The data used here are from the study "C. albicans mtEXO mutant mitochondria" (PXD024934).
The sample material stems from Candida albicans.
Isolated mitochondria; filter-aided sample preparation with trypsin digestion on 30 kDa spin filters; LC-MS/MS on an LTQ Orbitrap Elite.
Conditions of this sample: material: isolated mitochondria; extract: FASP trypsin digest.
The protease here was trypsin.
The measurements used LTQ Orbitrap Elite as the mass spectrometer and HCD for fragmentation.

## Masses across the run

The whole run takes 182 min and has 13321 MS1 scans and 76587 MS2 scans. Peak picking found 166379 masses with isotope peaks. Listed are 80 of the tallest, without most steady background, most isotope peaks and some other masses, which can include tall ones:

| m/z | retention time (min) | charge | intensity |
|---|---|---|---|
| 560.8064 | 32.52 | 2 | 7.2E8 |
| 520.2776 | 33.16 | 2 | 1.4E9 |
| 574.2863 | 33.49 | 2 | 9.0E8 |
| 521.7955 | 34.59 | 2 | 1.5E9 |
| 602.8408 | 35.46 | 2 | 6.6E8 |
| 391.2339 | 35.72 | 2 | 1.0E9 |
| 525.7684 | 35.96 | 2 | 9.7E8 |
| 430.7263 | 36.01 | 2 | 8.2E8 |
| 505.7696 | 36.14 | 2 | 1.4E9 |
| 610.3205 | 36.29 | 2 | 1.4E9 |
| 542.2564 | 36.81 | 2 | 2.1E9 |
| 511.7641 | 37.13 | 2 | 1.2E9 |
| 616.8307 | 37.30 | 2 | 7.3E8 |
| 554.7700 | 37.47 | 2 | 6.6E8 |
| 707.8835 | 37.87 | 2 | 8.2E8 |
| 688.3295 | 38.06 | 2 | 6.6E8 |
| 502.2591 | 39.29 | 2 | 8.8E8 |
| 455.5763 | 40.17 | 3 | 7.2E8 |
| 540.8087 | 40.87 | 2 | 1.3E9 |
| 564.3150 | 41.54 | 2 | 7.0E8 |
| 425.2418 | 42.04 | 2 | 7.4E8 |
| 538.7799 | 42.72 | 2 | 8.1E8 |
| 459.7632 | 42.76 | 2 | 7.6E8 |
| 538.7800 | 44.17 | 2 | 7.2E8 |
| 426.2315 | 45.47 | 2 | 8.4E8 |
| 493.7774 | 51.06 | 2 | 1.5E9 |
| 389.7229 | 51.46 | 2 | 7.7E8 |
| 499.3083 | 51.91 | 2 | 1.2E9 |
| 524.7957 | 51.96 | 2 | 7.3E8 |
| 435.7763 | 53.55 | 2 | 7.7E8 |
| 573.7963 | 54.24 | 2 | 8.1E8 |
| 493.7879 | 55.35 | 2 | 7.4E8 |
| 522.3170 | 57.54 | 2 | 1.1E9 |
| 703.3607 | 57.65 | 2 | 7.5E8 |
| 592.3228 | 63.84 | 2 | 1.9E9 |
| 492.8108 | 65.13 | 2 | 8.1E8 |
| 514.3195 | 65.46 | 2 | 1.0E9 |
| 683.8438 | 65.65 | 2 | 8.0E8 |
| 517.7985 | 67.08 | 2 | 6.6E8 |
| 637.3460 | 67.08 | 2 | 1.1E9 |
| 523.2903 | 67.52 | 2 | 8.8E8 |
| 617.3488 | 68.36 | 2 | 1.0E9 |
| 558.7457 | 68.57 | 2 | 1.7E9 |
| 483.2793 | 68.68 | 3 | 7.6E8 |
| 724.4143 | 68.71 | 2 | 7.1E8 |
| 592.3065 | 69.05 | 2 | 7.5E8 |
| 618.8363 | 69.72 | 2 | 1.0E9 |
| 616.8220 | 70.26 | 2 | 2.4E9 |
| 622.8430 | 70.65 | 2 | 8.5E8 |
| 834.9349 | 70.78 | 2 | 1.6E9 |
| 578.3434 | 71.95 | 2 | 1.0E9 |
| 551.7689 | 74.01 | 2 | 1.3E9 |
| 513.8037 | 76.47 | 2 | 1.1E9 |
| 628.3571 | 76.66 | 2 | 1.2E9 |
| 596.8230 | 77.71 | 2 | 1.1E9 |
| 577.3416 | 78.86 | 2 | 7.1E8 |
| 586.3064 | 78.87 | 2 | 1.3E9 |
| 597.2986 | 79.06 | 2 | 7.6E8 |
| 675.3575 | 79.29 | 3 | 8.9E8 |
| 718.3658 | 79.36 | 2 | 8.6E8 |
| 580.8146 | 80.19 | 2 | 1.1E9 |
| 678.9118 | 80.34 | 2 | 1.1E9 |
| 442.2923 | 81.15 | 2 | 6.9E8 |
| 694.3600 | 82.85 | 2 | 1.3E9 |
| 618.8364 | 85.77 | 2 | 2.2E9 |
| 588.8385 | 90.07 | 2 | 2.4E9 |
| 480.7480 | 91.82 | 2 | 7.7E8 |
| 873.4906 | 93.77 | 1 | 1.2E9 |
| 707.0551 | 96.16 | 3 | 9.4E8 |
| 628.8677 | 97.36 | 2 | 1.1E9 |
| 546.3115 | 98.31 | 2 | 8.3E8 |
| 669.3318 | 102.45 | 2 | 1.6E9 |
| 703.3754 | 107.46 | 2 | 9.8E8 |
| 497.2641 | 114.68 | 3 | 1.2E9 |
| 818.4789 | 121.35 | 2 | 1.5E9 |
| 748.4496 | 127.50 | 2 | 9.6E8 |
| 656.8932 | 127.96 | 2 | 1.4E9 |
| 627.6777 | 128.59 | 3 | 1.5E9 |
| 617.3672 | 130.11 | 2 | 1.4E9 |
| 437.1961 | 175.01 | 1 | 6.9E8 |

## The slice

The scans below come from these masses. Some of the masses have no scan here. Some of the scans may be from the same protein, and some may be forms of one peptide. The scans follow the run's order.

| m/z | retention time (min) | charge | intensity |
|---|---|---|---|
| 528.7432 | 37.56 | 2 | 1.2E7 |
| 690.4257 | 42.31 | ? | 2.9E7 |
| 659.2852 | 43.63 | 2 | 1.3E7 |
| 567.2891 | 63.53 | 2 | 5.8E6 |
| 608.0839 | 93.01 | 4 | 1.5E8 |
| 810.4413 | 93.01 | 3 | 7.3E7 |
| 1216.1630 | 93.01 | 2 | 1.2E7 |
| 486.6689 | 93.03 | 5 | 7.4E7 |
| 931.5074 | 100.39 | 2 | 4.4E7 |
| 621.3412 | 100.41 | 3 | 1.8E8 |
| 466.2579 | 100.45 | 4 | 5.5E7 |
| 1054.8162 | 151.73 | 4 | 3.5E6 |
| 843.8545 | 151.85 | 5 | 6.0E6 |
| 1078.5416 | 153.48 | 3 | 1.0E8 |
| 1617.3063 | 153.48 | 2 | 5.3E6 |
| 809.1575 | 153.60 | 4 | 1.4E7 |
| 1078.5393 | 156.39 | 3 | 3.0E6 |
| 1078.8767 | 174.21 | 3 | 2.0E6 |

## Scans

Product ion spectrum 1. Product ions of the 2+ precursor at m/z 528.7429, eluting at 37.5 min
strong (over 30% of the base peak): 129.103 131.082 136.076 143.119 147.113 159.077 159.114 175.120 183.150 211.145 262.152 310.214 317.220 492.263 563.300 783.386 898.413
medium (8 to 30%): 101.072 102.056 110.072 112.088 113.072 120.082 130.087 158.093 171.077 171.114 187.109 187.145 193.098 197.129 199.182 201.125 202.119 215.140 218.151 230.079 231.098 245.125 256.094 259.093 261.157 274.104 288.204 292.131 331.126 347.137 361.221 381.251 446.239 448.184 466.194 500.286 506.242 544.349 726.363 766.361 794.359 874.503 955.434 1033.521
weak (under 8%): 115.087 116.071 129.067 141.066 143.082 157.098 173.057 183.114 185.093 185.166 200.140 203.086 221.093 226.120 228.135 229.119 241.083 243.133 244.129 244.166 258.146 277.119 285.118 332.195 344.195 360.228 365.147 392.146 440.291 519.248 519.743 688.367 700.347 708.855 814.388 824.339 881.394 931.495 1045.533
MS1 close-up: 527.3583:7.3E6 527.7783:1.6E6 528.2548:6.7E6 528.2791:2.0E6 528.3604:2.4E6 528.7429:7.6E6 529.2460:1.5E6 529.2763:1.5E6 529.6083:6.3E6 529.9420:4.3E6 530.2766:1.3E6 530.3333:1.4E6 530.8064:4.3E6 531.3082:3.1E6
Best match: TGDGYAMVSR
Estimated probability: 99%
Identified fragments:
175.120 y1
262.152 y2
361.221 y3
492.263 y4
563.300 y5
726.363 y6
783.386 y7
898.413 y8
955.434 y9
159.077 b2
274.104 b3
331.126 b4
158.093 y1-NH3
245.125 y2-NH3
344.195 y3-NH3
766.361 y7-NH3
881.394 y8-NH3
141.066 b2-H2O
256.094 b3-H2O
131.082 a2
519.743 precursor-H2O(2+)
230.079 GDG internal
292.131 GYA internal
112.088 immonium R-NH3
136.076 immonium Y

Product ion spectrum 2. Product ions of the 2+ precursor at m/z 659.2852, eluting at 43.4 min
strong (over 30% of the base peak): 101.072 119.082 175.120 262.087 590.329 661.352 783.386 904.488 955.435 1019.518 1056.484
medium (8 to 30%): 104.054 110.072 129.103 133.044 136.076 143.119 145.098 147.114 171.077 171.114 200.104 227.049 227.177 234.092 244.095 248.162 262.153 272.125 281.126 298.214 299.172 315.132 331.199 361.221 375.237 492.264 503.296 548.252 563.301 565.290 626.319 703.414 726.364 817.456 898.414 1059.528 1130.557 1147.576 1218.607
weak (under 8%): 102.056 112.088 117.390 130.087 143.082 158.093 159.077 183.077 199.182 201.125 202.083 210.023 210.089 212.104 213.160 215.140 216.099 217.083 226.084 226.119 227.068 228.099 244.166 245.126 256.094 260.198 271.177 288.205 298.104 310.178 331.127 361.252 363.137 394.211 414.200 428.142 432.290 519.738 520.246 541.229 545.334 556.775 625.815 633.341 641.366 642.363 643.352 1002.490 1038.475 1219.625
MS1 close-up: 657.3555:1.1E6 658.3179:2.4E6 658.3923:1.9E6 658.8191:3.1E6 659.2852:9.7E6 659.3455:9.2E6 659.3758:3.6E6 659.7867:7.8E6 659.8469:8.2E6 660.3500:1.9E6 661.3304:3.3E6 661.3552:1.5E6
Against scan 1, the neutral mass is about 261.08 Da heavier. The peaks in common include that scan's y2, y3, y4, y5, y6, y7, y8 and y9.
Best match: TC[+57.0215]TGDGYAMVSR
Estimated probability: 99%
Identified fragments:
175.120 y1
262.153 y2
361.221 y3
492.264 y4
563.301 y5
726.364 y6
783.386 y7
898.414 y8
955.435 y9
1056.484 y10
262.087 b2
363.137 b3
158.093 y1-NH3
245.126 y2-NH3
1038.475 y10-H2O
519.738 y10-H2O(2+)
234.092 a2
331.127 TGDG internal
104.054 immonium M
112.088 immonium R-NH3
133.044 immonium C(cam)
136.076 immonium Y

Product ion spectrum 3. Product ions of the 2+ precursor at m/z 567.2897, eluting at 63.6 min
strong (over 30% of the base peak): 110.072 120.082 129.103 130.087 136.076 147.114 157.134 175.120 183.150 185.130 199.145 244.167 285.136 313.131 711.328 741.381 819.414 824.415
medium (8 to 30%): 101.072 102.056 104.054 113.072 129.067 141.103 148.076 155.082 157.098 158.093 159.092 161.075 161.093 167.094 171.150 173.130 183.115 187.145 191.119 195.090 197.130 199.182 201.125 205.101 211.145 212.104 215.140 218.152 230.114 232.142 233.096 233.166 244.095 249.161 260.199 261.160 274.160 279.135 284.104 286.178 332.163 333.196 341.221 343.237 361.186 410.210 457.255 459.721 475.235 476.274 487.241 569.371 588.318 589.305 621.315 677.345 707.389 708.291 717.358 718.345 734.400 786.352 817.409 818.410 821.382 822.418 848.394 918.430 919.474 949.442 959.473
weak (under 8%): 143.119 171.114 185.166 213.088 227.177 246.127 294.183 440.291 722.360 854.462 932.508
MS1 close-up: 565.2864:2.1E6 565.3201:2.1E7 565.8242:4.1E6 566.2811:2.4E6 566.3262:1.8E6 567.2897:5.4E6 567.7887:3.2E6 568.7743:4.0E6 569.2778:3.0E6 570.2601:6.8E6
Best match: AITMEINEGR
Estimated probability: 90%
Identified fragments:
175.120 y1
232.142 y2
361.186 y3
588.318 y5
717.358 y6
848.394 y7
949.442 y8
185.130 b2
286.178 b3
158.093 y1-NH3
157.134 a2
102.056 immonium E
104.054 immonium M

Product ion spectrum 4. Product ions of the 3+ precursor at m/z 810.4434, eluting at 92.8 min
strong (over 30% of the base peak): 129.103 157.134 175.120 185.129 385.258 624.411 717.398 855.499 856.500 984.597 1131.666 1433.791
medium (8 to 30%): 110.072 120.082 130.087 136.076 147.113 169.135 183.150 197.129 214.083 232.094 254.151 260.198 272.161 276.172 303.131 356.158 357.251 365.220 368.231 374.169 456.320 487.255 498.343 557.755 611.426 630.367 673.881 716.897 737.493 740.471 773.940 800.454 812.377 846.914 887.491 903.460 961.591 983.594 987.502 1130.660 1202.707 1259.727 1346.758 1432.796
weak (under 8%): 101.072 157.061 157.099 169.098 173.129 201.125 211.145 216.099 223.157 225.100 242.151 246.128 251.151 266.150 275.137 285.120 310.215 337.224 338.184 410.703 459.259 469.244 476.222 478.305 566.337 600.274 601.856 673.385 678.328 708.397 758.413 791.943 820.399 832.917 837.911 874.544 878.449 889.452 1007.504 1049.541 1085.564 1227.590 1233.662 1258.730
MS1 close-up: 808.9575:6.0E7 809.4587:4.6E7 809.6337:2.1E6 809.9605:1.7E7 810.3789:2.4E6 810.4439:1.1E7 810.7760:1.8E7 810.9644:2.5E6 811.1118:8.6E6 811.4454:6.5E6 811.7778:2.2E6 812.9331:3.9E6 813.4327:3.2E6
Best match: GVGPEKDHMYLQLSHIPAPVLK
Estimated probability: 99%
Identified fragments:
147.113 y1
260.198 y2
456.320 y4
624.411 y6
737.493 y7
961.591 y9
758.413 y20(3+)
157.099 b2
820.399 b8
410.703 b8(2+)
476.222 b9(2+)
557.755 b10(2+)
1227.590 b11
678.328 b12(2+)
846.914 b15(2+)
903.460 b16(2+)
987.502 b18(2+)
1085.564 b20(2+)
130.087 y1-NH3
837.911 b15-H2O(2+)
129.103 a2
254.151 VGP internal
266.150 PAP internal
310.215 PVL internal
338.184 LSH internal
365.220 PAPV internal
478.305 PAPVL internal
101.072 immonium Q
110.072 immonium H
136.076 immonium Y
Apparently also in the isolation window: AISSGAFKDEILPIR [z=2] - y1 175.120, b2 185.129, b3 272.161, y3 385.258, b6 487.255, y4 498.343, y5 611.426, y6 740.471, y7 855.499, y8 983.594, y9 1130.660

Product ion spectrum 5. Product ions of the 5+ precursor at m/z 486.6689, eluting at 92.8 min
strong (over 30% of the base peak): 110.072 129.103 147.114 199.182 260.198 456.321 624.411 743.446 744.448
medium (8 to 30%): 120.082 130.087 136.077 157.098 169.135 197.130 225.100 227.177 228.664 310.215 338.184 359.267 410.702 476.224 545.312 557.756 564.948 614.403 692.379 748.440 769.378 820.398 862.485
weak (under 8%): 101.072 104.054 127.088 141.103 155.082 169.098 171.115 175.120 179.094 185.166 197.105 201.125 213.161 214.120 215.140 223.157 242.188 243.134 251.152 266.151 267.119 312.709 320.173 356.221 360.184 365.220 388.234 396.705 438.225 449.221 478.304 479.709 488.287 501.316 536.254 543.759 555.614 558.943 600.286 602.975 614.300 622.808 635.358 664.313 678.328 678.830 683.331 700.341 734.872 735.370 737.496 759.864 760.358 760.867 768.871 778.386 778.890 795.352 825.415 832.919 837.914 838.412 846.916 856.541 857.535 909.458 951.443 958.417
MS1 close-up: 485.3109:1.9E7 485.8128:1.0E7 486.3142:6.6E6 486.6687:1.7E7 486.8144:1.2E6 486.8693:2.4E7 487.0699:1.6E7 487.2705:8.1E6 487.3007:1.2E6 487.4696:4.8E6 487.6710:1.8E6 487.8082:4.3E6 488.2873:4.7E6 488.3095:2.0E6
The same neutral mass as scan 4, in a different charge state and at about the same time. Recurring here: scan 4's b10(2+), b12(2+), b15(2+), y1, y2, y4, y6 and y7.
Best match: GVGPEKDHMYLQLSHIPAPVLK
Estimated probability: 99%
Identified fragments:
147.114 y1
260.198 y2
359.267 y3
456.321 y4
228.664 y4(2+)
624.411 y6
312.709 y6(2+)
737.496 y7
157.098 b2
214.120 b3
820.398 b8
410.702 b8(2+)
951.443 b9
476.224 b9(2+)
557.756 b10(2+)
614.300 b11(2+)
678.328 b12(2+)
734.872 b13(2+)
778.386 b14(2+)
846.916 b15(2+)
564.948 b15(3+)
130.087 y1-NH3
242.188 y2-H2O
857.535 y8-NH3
769.378 b14-H2O(2+)
837.914 b15-H2O(2+)
129.103 a2
127.088 GP-CO internal
141.103 PA-CO internal
155.082 GP internal
169.098 PA internal
169.135 PV-CO internal
185.166 VL-CO internal
197.105 SH-CO internal
197.130 PV internal
201.125 LS internal
213.161 VL internal
223.157 HI-CO internal
225.100 SH internal
251.152 HI internal
266.151 PAP internal
310.215 PVL internal
320.173 LSH-H2O internal
338.184 LSH internal
365.220 PAPV internal
478.304 PAPVL internal
536.254 MYLQ internal
101.072 immonium Q
104.054 immonium M
110.072 immonium H
136.077 immonium Y
678.830 b12(2+) isotope
735.370 b13(2+) isotope
778.890 b14(2+) isotope
838.412 b15-H2O(2+) isotope
Apparently also in the isolation window: LIELINVR [z=2] - y1 175.120, b2 227.177, b3 356.221, y3 388.234, y4 501.316, y5 614.403, y6 743.446

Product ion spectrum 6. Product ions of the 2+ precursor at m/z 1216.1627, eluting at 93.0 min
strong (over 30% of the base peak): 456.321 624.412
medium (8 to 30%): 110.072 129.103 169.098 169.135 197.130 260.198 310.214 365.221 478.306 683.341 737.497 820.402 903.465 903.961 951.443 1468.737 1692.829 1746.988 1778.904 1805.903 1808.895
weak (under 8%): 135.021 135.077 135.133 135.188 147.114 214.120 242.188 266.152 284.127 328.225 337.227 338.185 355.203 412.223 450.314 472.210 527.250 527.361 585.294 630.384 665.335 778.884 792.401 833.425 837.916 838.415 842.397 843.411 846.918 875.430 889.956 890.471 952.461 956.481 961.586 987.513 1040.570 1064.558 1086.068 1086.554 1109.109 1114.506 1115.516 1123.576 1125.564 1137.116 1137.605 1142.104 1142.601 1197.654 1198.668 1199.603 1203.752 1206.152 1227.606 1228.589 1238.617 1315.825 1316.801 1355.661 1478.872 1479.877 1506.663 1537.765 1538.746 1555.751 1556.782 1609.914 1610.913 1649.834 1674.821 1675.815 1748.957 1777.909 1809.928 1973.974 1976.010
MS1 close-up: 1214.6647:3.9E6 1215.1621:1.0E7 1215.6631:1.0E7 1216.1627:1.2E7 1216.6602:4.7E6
Best match: GVGPEKDHMYLQLSHIPAPVLK selected as M+2
Estimated probability: 99%
Identified fragments:
147.114 y1
260.198 y2
456.321 y4
527.361 y5
624.412 y6
737.497 y7
961.586 y9
1315.825 y12
1478.872 y13
1609.914 y14
1746.988 y15
1137.116 y20(2+)
214.120 b3
683.341 b7
820.402 b8
951.443 b9
1114.506 b10
1227.606 b11
1355.661 b12
1468.737 b13
1555.751 b14
1692.829 b15
846.918 b15(2+)
1805.903 b16
903.465 b16(2+)
1973.974 b18
987.513 b18(2+)
1142.104 b21(2+)
242.188 y2-H2O
665.335 b7-H2O
1537.765 b14-H2O
1538.746 b14-NH3
1674.821 b15-H2O
1675.815 b15-NH3
837.916 b15-H2O(2+)
838.415 b15-NH3(2+)
129.103 a2
792.401 a8
1199.603 a11
1777.909 a16
1206.152 precursor-H2O(2+)
169.098 PA internal
169.135 PV-CO internal
197.130 PV internal
266.152 PAP internal
284.127 GPE internal
310.214 PVL internal
338.185 LSH internal
355.203 PEK internal
365.221 PAPV internal
412.223 GPEK internal
478.306 PAPVL internal
110.072 immonium H
903.961 b16(2+) isotope
1115.516 b10 isotope
1142.601 b21(2+) isotope
1479.877 y13 isotope
1610.913 y14 isotope
1778.904 a16 isotope

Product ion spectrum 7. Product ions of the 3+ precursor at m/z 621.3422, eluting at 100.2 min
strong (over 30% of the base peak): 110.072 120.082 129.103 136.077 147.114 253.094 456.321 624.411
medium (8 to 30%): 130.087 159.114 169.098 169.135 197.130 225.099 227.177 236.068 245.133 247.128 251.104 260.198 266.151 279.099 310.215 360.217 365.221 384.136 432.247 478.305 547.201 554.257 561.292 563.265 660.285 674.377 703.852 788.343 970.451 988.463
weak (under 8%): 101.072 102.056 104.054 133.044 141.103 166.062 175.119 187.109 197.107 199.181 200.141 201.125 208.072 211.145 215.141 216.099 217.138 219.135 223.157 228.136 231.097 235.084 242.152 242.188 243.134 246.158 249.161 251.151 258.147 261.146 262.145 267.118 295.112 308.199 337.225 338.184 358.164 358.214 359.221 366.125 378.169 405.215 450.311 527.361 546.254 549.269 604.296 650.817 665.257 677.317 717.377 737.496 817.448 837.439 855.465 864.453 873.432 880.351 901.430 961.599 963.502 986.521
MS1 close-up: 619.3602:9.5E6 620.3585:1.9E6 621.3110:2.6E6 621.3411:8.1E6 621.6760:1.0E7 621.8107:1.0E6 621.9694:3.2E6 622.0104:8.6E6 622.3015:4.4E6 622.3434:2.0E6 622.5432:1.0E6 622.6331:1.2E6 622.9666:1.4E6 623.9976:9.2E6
Relative to scan 5, the neutral mass is about 567.30 Da lighter. Recurring here: that scan's y1, y2, y4, y6 and y7. Shifted by that mass, divided by the ion's charge: scan 5's b8 to 253.094 (b2 here), b9 to 384.136 (b3 here), b15(2+) to 563.265 (b9(2+) here).
Best match: DHMYLQLSHIPAPVLK
Estimated probability: 99%
Identified fragments:
147.114 y1
260.198 y2
456.321 y4
527.361 y5
624.411 y6
737.496 y7
253.094 b2
384.136 b3
547.201 b4
660.285 b5
788.343 b6
901.430 b7
988.463 b8
563.265 b9(2+)
703.852 b12(2+)
129.103 y1-H2O
130.087 y1-NH3
242.188 y2-H2O
235.084 b2-H2O
366.125 b3-H2O
970.451 b8-H2O
554.257 b9-H2O(2+)
225.099 a2
873.432 a7
141.103 PA-CO internal
169.098 PA internal
169.135 PV-CO internal
197.130 PV internal
201.125 LS internal
211.145 IP internal
223.157 HI-CO internal
242.152 LQ internal
251.151 HI internal
266.151 PAP internal
267.118 MY-CO internal
295.112 MY internal
310.215 PVL internal
338.184 LSH internal
365.221 PAPV internal
405.215 YLQ internal
478.305 PAPVL internal
101.072 immonium Q
104.054 immonium M
110.072 immonium H
136.077 immonium Y

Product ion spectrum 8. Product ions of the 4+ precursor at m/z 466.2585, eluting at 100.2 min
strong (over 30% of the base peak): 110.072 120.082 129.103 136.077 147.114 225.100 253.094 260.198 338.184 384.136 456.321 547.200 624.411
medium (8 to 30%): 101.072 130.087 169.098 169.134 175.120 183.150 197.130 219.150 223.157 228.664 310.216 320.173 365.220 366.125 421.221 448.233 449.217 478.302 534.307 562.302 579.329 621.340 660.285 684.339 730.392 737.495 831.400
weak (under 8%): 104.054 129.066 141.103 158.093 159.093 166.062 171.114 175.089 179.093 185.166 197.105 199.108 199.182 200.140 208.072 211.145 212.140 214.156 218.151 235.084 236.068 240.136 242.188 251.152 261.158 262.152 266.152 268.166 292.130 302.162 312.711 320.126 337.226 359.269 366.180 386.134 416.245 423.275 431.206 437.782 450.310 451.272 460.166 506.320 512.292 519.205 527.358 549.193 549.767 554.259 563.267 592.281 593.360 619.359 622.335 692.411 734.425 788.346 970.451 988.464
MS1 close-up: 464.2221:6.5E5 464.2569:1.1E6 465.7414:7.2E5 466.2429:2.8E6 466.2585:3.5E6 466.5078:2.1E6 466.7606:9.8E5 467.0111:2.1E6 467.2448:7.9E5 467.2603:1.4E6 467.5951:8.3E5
Same neutral mass as scan 7, at another charge and at about the same time. The peaks in common include scan 7's b8, b9(2+), y1, y2, y4, y5, y6 and y7.
Best match: DHMYLQLSHIPAPVLK
Estimated probability: 99%
Identified fragments:
147.114 y1
260.198 y2
359.269 y3
456.321 y4
228.664 y4(2+)
527.358 y5
624.411 y6
312.711 y6(2+)
737.495 y7
437.782 y8(2+)
253.094 b2
384.136 b3
547.200 b4
660.285 b5
788.346 b6
988.464 b8
563.267 b9(2+)
129.103 y1-H2O
130.087 y1-NH3
242.188 y2-H2O
593.360 y11-NH3(2+)
235.084 b2-H2O
366.125 b3-H2O
970.451 b8-H2O
554.259 b9-H2O(2+)
225.100 a2
519.205 a4
621.340 precursor(3+)
141.103 PA-CO internal
169.098 PA internal
169.134 PV-CO internal
183.150 IP-CO internal
197.130 PV internal
211.145 IP internal
223.157 HI-CO internal
251.152 HI internal
266.152 PAP internal
268.166 APV internal
310.216 PVL internal
320.173 LSH-H2O internal
338.184 LSH internal
365.220 PAPV internal
451.272 LSHI internal
478.302 PAPVL internal
101.072 immonium Q
104.054 immonium M
110.072 immonium H
136.077 immonium Y

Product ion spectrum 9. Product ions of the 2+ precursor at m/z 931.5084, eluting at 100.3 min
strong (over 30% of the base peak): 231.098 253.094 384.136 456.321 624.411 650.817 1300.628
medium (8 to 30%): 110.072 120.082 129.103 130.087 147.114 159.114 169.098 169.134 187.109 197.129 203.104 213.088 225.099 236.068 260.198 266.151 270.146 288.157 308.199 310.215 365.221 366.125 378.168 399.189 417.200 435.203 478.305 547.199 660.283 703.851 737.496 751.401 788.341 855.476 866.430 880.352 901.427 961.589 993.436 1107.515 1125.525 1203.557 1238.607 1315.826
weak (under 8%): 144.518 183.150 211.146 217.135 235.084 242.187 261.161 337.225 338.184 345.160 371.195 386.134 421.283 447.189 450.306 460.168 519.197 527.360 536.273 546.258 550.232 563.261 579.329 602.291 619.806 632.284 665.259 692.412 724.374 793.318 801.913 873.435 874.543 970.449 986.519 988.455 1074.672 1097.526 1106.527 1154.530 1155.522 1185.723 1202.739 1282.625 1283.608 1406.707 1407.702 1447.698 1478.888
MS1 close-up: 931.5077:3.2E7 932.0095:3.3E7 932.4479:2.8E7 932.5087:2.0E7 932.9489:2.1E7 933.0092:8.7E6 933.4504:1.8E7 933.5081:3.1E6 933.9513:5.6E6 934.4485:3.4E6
Same neutral mass as scan 7, at another charge and at about the same time. Shared peaks include scan 7's b9(2+), b12(2+), y1, y2, y4, y5, y6 and y7.
Best match: DHMYLQLSHIPAPVLK
Estimated probability: 99%
Identified fragments:
147.114 y1
260.198 y2
456.321 y4
527.360 y5
624.411 y6
737.496 y7
961.589 y9
1074.672 y10
1202.739 y11
1315.826 y12
1478.888 y13
253.094 b2
384.136 b3
547.199 b4
660.283 b5
788.341 b6
901.427 b7
988.455 b8
1125.525 b9
563.261 b9(2+)
1238.607 b10
619.806 b10(2+)
1406.707 b12
703.851 b12(2+)
801.913 b14(2+)
129.103 y1-H2O
130.087 y1-NH3
242.187 y2-H2O
235.084 b2-H2O
366.125 b3-H2O
970.449 b8-H2O
1107.515 b9-H2O
225.099 a2
873.435 a7
1097.526 a9
169.098 PA internal
169.134 PV-CO internal
183.150 IP-CO internal
197.129 PV internal
211.146 IP internal
266.151 PAP internal
310.215 PVL internal
338.184 LSH internal
365.221 PAPV internal
478.305 PAPVL internal
110.072 immonium H
1407.702 b12 isotope
Apparently also in the isolation window: SVTEFPPLLSQDDC[+57.0215]QK [z=2] - b2 187.109, b3 288.157, b4 417.200, y3 435.203, y4 550.232, y5 665.259, y6 793.318, y7 880.352, y8 993.436, y9 1106.527, y11 1300.628, y12 1447.698

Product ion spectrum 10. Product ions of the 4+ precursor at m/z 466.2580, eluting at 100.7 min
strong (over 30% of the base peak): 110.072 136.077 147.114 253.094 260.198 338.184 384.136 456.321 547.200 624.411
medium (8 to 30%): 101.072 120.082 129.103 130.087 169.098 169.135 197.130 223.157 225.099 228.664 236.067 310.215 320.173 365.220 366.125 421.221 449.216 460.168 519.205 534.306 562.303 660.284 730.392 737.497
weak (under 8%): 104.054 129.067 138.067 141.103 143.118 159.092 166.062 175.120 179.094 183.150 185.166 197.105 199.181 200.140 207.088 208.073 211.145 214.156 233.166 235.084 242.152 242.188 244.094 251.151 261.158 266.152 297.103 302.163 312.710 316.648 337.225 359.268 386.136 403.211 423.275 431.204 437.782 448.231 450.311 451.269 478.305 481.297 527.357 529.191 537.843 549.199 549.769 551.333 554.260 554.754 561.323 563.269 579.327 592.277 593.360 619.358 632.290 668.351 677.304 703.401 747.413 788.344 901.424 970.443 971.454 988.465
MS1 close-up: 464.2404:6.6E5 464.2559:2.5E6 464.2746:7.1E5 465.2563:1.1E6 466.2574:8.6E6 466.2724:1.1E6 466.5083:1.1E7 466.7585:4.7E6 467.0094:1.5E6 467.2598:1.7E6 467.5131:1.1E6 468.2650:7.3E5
The same neutral mass as scan 9, in a different charge state and at about the same time. Shared peaks include scan 9's b8, b9(2+), y1, y2, y4, y5, y6 and y7.
Best match: DHMYLQLSHIPAPVLK
Estimated probability: 99%
Identified fragments:
147.114 y1
260.198 y2
359.268 y3
456.321 y4
228.664 y4(2+)
527.357 y5
624.411 y6
312.710 y6(2+)
737.497 y7
437.782 y8(2+)
481.297 y9(2+)
537.843 y10(2+)
253.094 b2
384.136 b3
547.200 b4
660.284 b5
788.344 b6
901.424 b7
988.465 b8
563.269 b9(2+)
129.103 y1-H2O
130.087 y1-NH3
242.188 y2-H2O
593.360 y11-NH3(2+)
235.084 b2-H2O
366.125 b3-H2O
529.191 b4-H2O
970.443 b8-H2O
554.260 b9-H2O(2+)
554.754 b9-NH3(2+)
225.099 a2
519.205 a4
632.290 a5
141.103 PA-CO internal
169.098 PA internal
169.135 PV-CO internal
183.150 IP-CO internal
197.130 PV internal
211.145 IP internal
214.156 LQ-CO internal
223.157 HI-CO internal
242.152 LQ internal
251.151 HI internal
266.152 PAP internal
310.215 PVL internal
320.173 LSH-H2O internal
338.184 LSH internal
365.220 PAPV internal
451.269 LSHI internal
478.305 PAPVL internal
101.072 immonium Q
104.054 immonium M
110.072 immonium H
136.077 immonium Y
971.454 b8-H2O isotope

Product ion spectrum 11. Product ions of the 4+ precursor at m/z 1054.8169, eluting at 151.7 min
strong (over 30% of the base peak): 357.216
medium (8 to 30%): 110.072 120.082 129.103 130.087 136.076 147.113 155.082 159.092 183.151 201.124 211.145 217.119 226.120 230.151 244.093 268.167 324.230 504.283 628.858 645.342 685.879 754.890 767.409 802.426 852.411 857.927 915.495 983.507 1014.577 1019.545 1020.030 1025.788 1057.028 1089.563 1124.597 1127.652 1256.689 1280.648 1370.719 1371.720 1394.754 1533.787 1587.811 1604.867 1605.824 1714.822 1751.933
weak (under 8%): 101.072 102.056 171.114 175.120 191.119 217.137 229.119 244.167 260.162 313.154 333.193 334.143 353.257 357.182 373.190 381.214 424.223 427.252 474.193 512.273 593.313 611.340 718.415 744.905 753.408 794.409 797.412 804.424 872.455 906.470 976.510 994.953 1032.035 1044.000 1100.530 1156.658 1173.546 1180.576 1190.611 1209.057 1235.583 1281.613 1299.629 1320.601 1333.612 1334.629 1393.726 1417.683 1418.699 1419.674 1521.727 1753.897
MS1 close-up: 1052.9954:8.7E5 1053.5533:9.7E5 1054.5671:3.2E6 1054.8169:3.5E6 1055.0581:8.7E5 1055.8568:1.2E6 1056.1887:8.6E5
Best match: LPGISETAHIFAGVDVTKEPIPILPTVHYNMGGIPTNWK selected as M+3
Estimated probability: 90%
Identified fragments:
147.113 y1
333.193 y2
645.342 y5
872.455 y8
1417.683 y12
1714.822 y15
857.927 y15(2+)
1124.597 y20(2+)
1025.788 y38(4+)
211.145 b2
268.167 b3
906.470 b9
1019.545 b10
1393.726 b14
754.890 b15(2+)
804.424 b16(2+)
983.507 b19(2+)
1032.035 b20(2+)
129.103 y1-H2O
130.087 y1-NH3
1100.530 y10-NH3
183.151 a2
324.230 IPI internal
102.056 immonium E
110.072 immonium H
120.082 immonium F
136.076 immonium Y
159.092 immonium W

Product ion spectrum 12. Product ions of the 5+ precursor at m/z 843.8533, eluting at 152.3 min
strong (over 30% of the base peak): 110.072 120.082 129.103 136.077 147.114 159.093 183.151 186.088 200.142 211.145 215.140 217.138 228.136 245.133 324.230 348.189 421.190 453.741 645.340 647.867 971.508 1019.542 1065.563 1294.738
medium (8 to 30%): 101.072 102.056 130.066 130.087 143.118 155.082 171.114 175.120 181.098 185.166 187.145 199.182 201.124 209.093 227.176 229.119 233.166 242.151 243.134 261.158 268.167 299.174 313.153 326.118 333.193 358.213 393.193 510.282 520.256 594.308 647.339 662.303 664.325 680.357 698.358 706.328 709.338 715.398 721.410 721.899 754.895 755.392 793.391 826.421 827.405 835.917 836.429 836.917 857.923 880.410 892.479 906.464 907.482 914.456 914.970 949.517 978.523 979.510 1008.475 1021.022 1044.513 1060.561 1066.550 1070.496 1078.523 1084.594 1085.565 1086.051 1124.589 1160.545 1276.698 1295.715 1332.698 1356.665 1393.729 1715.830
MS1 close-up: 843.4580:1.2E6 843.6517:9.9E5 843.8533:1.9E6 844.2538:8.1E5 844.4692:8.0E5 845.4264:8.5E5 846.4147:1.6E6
Best match: LPGISETAHIFAGVDVTKEPIPILPTVHYNMGGIPTNWK selected as M+2
Estimated probability: 90%
Identified fragments:
147.114 y1
333.193 y2
645.340 y5
709.338 y12(2+)
857.923 y15(2+)
914.456 y16(2+)
1124.589 y20(2+)
1065.563 y29(3+)
211.145 b2
268.167 b3
906.464 b9
453.741 b9(2+)
1019.542 b10
510.282 b10(2+)
1393.729 b14
754.895 b15(2+)
978.523 b28(3+)
129.103 y1-H2O
130.087 y1-NH3
680.357 b7-H2O
183.151 a2
228.136 AGV internal
313.153 PTN internal
324.230 IPI internal
102.056 immonium E
110.072 immonium H
120.082 immonium F
136.077 immonium Y
159.093 immonium W
755.392 b15(2+) isotope

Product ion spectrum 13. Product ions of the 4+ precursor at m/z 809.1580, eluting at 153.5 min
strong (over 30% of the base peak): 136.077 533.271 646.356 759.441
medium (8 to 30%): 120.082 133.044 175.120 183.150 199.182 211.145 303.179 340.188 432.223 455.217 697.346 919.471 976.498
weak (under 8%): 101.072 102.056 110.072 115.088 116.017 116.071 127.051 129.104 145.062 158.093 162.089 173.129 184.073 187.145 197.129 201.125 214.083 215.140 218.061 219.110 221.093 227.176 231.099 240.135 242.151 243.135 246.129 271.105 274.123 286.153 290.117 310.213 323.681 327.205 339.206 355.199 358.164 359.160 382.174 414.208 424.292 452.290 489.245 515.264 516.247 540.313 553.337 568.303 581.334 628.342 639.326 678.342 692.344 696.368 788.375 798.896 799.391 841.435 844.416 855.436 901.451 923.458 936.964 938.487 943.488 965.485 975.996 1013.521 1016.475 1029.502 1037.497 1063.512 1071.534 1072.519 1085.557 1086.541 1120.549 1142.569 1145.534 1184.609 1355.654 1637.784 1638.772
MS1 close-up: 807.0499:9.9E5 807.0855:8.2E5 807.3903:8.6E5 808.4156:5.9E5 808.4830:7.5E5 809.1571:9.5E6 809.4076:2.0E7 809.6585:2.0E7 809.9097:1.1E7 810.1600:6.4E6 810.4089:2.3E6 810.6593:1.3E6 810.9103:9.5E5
Best match: AGLPLEDLEFVQFHPSGIYGSGC[+57.0215]LITEGAR
Estimated probability: 99%
Identified fragments:
175.120 y1
303.179 y3
432.223 y4
533.271 y5
646.356 y6
323.681 y6(2+)
759.441 y7
919.471 y8
976.498 y9
1120.549 y11
242.151 b3
339.206 b4
452.290 b5
581.334 b6
938.487 b9
1085.557 b10
158.093 y1-NH3
286.153 y3-NH3
414.208 y4-H2O
515.264 y5-H2O
516.247 y5-NH3
628.342 y6-H2O
101.072 a2
424.292 a5
553.337 a6
127.051 SG-H2O internal
145.062 SG internal
183.150 LP-CO internal
187.145 IT-CO internal
197.129 IT-H2O internal
199.182 LI-CO internal
211.145 LP internal
215.140 IT internal
218.061 GC[+57.0215] internal
221.093 YG internal
227.176 LI internal
231.099 TE internal
243.135 LE internal
246.129 C[+57.0215]L-CO internal
274.123 C[+57.0215]L internal
340.188 PLE internal
355.199 PSGI internal
358.164 LED internal
359.160 TEGA internal
455.217 PLED internal
568.303 PLEDL internal
697.346 PLEDLE internal
102.056 immonium E
110.072 immonium H
120.082 immonium F
133.044 immonium C(cam)
136.077 immonium Y

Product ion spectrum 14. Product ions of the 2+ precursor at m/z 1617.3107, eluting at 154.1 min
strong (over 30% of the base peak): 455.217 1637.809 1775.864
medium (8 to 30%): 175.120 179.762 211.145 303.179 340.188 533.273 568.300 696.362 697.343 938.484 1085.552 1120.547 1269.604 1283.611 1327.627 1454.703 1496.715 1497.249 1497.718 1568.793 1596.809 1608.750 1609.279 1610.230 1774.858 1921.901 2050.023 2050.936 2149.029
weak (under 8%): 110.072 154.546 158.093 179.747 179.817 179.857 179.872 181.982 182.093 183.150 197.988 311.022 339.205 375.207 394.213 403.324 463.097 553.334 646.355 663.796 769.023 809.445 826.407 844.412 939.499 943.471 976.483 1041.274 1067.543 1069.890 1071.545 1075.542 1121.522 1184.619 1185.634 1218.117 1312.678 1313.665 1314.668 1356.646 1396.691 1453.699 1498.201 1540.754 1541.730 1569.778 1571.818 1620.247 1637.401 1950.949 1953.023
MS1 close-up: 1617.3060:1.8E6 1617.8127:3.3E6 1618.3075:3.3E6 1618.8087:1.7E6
The same neutral mass as scan 13, in a different charge state. The peaks in common include that scan's b9, b10, y1, y3, y5, y6, y9 and y11.
Best match: AGLPLEDLEFVQFHPSGIYGSGC[+57.0215]LITEGAR
Estimated probability: 99%
Identified fragments:
175.120 y1
303.179 y3
533.273 y5
646.355 y6
976.483 y9
1120.547 y11
1283.611 y12
1396.691 y13
1453.699 y14
1540.754 y15
1637.809 y16
1774.858 y17
1921.901 y18
2149.029 y20
1269.604 y23(2+)
1496.715 y27(2+)
339.205 b4
696.362 b7
809.445 b8
938.484 b9
1085.552 b10
1184.619 b11
1312.678 b12
1596.809 b14
158.093 y1-NH3
1067.543 b10-H2O
183.150 LP-CO internal
211.145 LP internal
340.188 PLE internal
455.217 PLED internal
568.300 PLEDL internal
697.343 PLEDLE internal
110.072 immonium H
1454.703 y14 isotope
1775.864 y17 isotope

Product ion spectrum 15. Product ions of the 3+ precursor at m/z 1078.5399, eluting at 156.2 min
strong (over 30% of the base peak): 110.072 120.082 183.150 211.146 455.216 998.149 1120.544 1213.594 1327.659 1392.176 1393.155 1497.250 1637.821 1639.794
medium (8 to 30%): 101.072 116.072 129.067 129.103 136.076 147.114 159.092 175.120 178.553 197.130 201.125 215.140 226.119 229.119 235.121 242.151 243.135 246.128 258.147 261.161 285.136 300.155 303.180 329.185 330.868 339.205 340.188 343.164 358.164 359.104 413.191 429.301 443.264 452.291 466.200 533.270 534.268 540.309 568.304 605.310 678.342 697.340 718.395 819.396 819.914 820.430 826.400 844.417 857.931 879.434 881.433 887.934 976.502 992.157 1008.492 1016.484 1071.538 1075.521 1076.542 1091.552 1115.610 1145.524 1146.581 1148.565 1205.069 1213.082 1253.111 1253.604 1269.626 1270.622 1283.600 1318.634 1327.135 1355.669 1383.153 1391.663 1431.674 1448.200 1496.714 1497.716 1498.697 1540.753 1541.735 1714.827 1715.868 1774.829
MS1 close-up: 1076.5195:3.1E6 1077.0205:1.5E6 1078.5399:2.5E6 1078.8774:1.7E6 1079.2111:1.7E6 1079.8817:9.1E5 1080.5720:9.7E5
Same neutral mass as scan 13, at another charge, but 3 min later. Shared peaks include that scan's b3, b4, b5, y1, y3, y5, y9 and y11.
Best match: AGLPLEDLEFVQFHPSGIYGSGC[+57.0215]LITEGAR
Estimated probability: 99%
Identified fragments:
175.120 y1
303.180 y3
533.270 y5
976.502 y9
1120.544 y11
1283.600 y12
1540.753 y15
1637.821 y16
819.396 y16(2+)
1774.829 y17
887.934 y17(2+)
1148.565 y21(2+)
1213.082 y22(2+)
1269.626 y23(2+)
1327.135 y24(2+)
1391.663 y25(2+)
1448.200 y26(2+)
1496.714 y27(2+)
129.067 b2
242.151 b3
339.205 b4
452.291 b5
879.434 y17-NH3(2+)
1016.484 y19-H2O(2+)
1318.634 y24-NH3(2+)
1383.153 y25-NH3(2+)
678.342 b7-H2O
1393.155 b26-NH3(2+)
101.072 a2
258.147 SGI internal
340.188 PLE internal
358.164 LED internal
413.191 QFH internal
455.216 PLED internal
697.340 PLEDLE internal
110.072 immonium H
120.082 immonium F
136.076 immonium Y
1213.594 y22(2+) isotope
1392.176 y25(2+) isotope

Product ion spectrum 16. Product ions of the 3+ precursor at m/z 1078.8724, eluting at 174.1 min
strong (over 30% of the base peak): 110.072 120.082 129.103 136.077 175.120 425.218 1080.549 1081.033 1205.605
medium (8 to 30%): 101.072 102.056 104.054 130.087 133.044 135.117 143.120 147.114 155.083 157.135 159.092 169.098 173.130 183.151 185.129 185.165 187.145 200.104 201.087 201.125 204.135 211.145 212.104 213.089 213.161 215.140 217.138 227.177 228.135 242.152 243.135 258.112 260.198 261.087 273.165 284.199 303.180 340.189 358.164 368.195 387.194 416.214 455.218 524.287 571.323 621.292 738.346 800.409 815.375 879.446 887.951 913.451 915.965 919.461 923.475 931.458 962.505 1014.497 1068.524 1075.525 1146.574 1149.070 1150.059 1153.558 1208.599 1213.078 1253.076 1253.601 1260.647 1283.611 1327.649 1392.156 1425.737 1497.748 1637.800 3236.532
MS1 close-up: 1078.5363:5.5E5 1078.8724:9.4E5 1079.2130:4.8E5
Relative to scan 14, this peptide measures about 0.99 Da heavier. Shared peaks include that scan's y1, y3, y12 and y16.
Best match: AGLPLEDLEFVQ[+0.9840]FHPSGIYGSGC[+57.0215]LITEGAR
Estimated probability: 85%
Next best: something else, 15%
Identified fragments:
175.120 y1
303.180 y3
919.461 y8
1283.611 y12
1637.800 y16
887.951 y17(2+)
1075.525 y20(2+)
1149.070 y21(2+)
1327.649 y24(2+)
1392.156 y25(2+)
242.152 b3
1150.059 b22-NH3(2+)
101.072 a2
258.112 EGA internal
340.189 PLE internal
358.164 LED internal
455.218 PLED internal
102.056 immonium E
110.072 immonium H
120.082 immonium F
133.044 immonium C(cam)
136.077 immonium Y

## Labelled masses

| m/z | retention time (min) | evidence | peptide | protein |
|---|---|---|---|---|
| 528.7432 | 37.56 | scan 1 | TGDGYAMVSR | SDH12 |
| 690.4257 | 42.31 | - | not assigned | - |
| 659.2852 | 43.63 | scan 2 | TC[+57.0215]TGDGYAMVSR | SDH12 |
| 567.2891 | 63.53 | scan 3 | AITMEINEGR | SDH12 |
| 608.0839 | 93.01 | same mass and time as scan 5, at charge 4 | GVGPEKDHMYLQLSHIPAPVLK | SDH12 |
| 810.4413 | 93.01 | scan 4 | GVGPEKDHMYLQLSHIPAPVLK | SDH12 |
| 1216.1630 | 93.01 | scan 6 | GVGPEKDHMYLQLSHIPAPVLK selected as M+2 | SDH12 |
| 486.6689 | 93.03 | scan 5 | GVGPEKDHMYLQLSHIPAPVLK | SDH12 |
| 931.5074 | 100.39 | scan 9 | DHMYLQLSHIPAPVLK | SDH12 |
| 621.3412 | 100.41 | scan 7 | DHMYLQLSHIPAPVLK | SDH12 |
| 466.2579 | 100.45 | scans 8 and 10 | DHMYLQLSHIPAPVLK | SDH12 |
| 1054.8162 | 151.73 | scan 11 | LPGISETAHIFAGVDVTKEPIPILPTVHYNMGGIPTNWK selected as M+3 | SDH12 |
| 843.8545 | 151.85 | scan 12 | LPGISETAHIFAGVDVTKEPIPILPTVHYNMGGIPTNWK selected as M+2 | SDH12 |
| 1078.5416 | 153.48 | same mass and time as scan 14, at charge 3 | AGLPLEDLEFVQFHPSGIYGSGC[+57.0215]LITEGAR | SDH12 |
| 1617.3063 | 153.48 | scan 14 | AGLPLEDLEFVQFHPSGIYGSGC[+57.0215]LITEGAR | SDH12 |
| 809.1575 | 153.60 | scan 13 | AGLPLEDLEFVQFHPSGIYGSGC[+57.0215]LITEGAR | SDH12 |
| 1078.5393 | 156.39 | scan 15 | AGLPLEDLEFVQFHPSGIYGSGC[+57.0215]LITEGAR | SDH12 |
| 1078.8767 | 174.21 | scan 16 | AGLPLEDLEFVQ[+0.9840]FHPSGIYGSGC[+57.0215]LITEGAR | SDH12 |

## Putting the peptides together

- Scans 1, 2, 3, 4, 5, 6, 7, 8, 9, 10, 11, 12, 13, 14, 15 and 16: 7 peptides of Succinate dehydrogenase [ubiquinone] flavoprotein subunit, mitochondrial (SDH12, Q5A1E8). These scans cover residues 264-305, 339-370 and 373-411 of its 641 residues.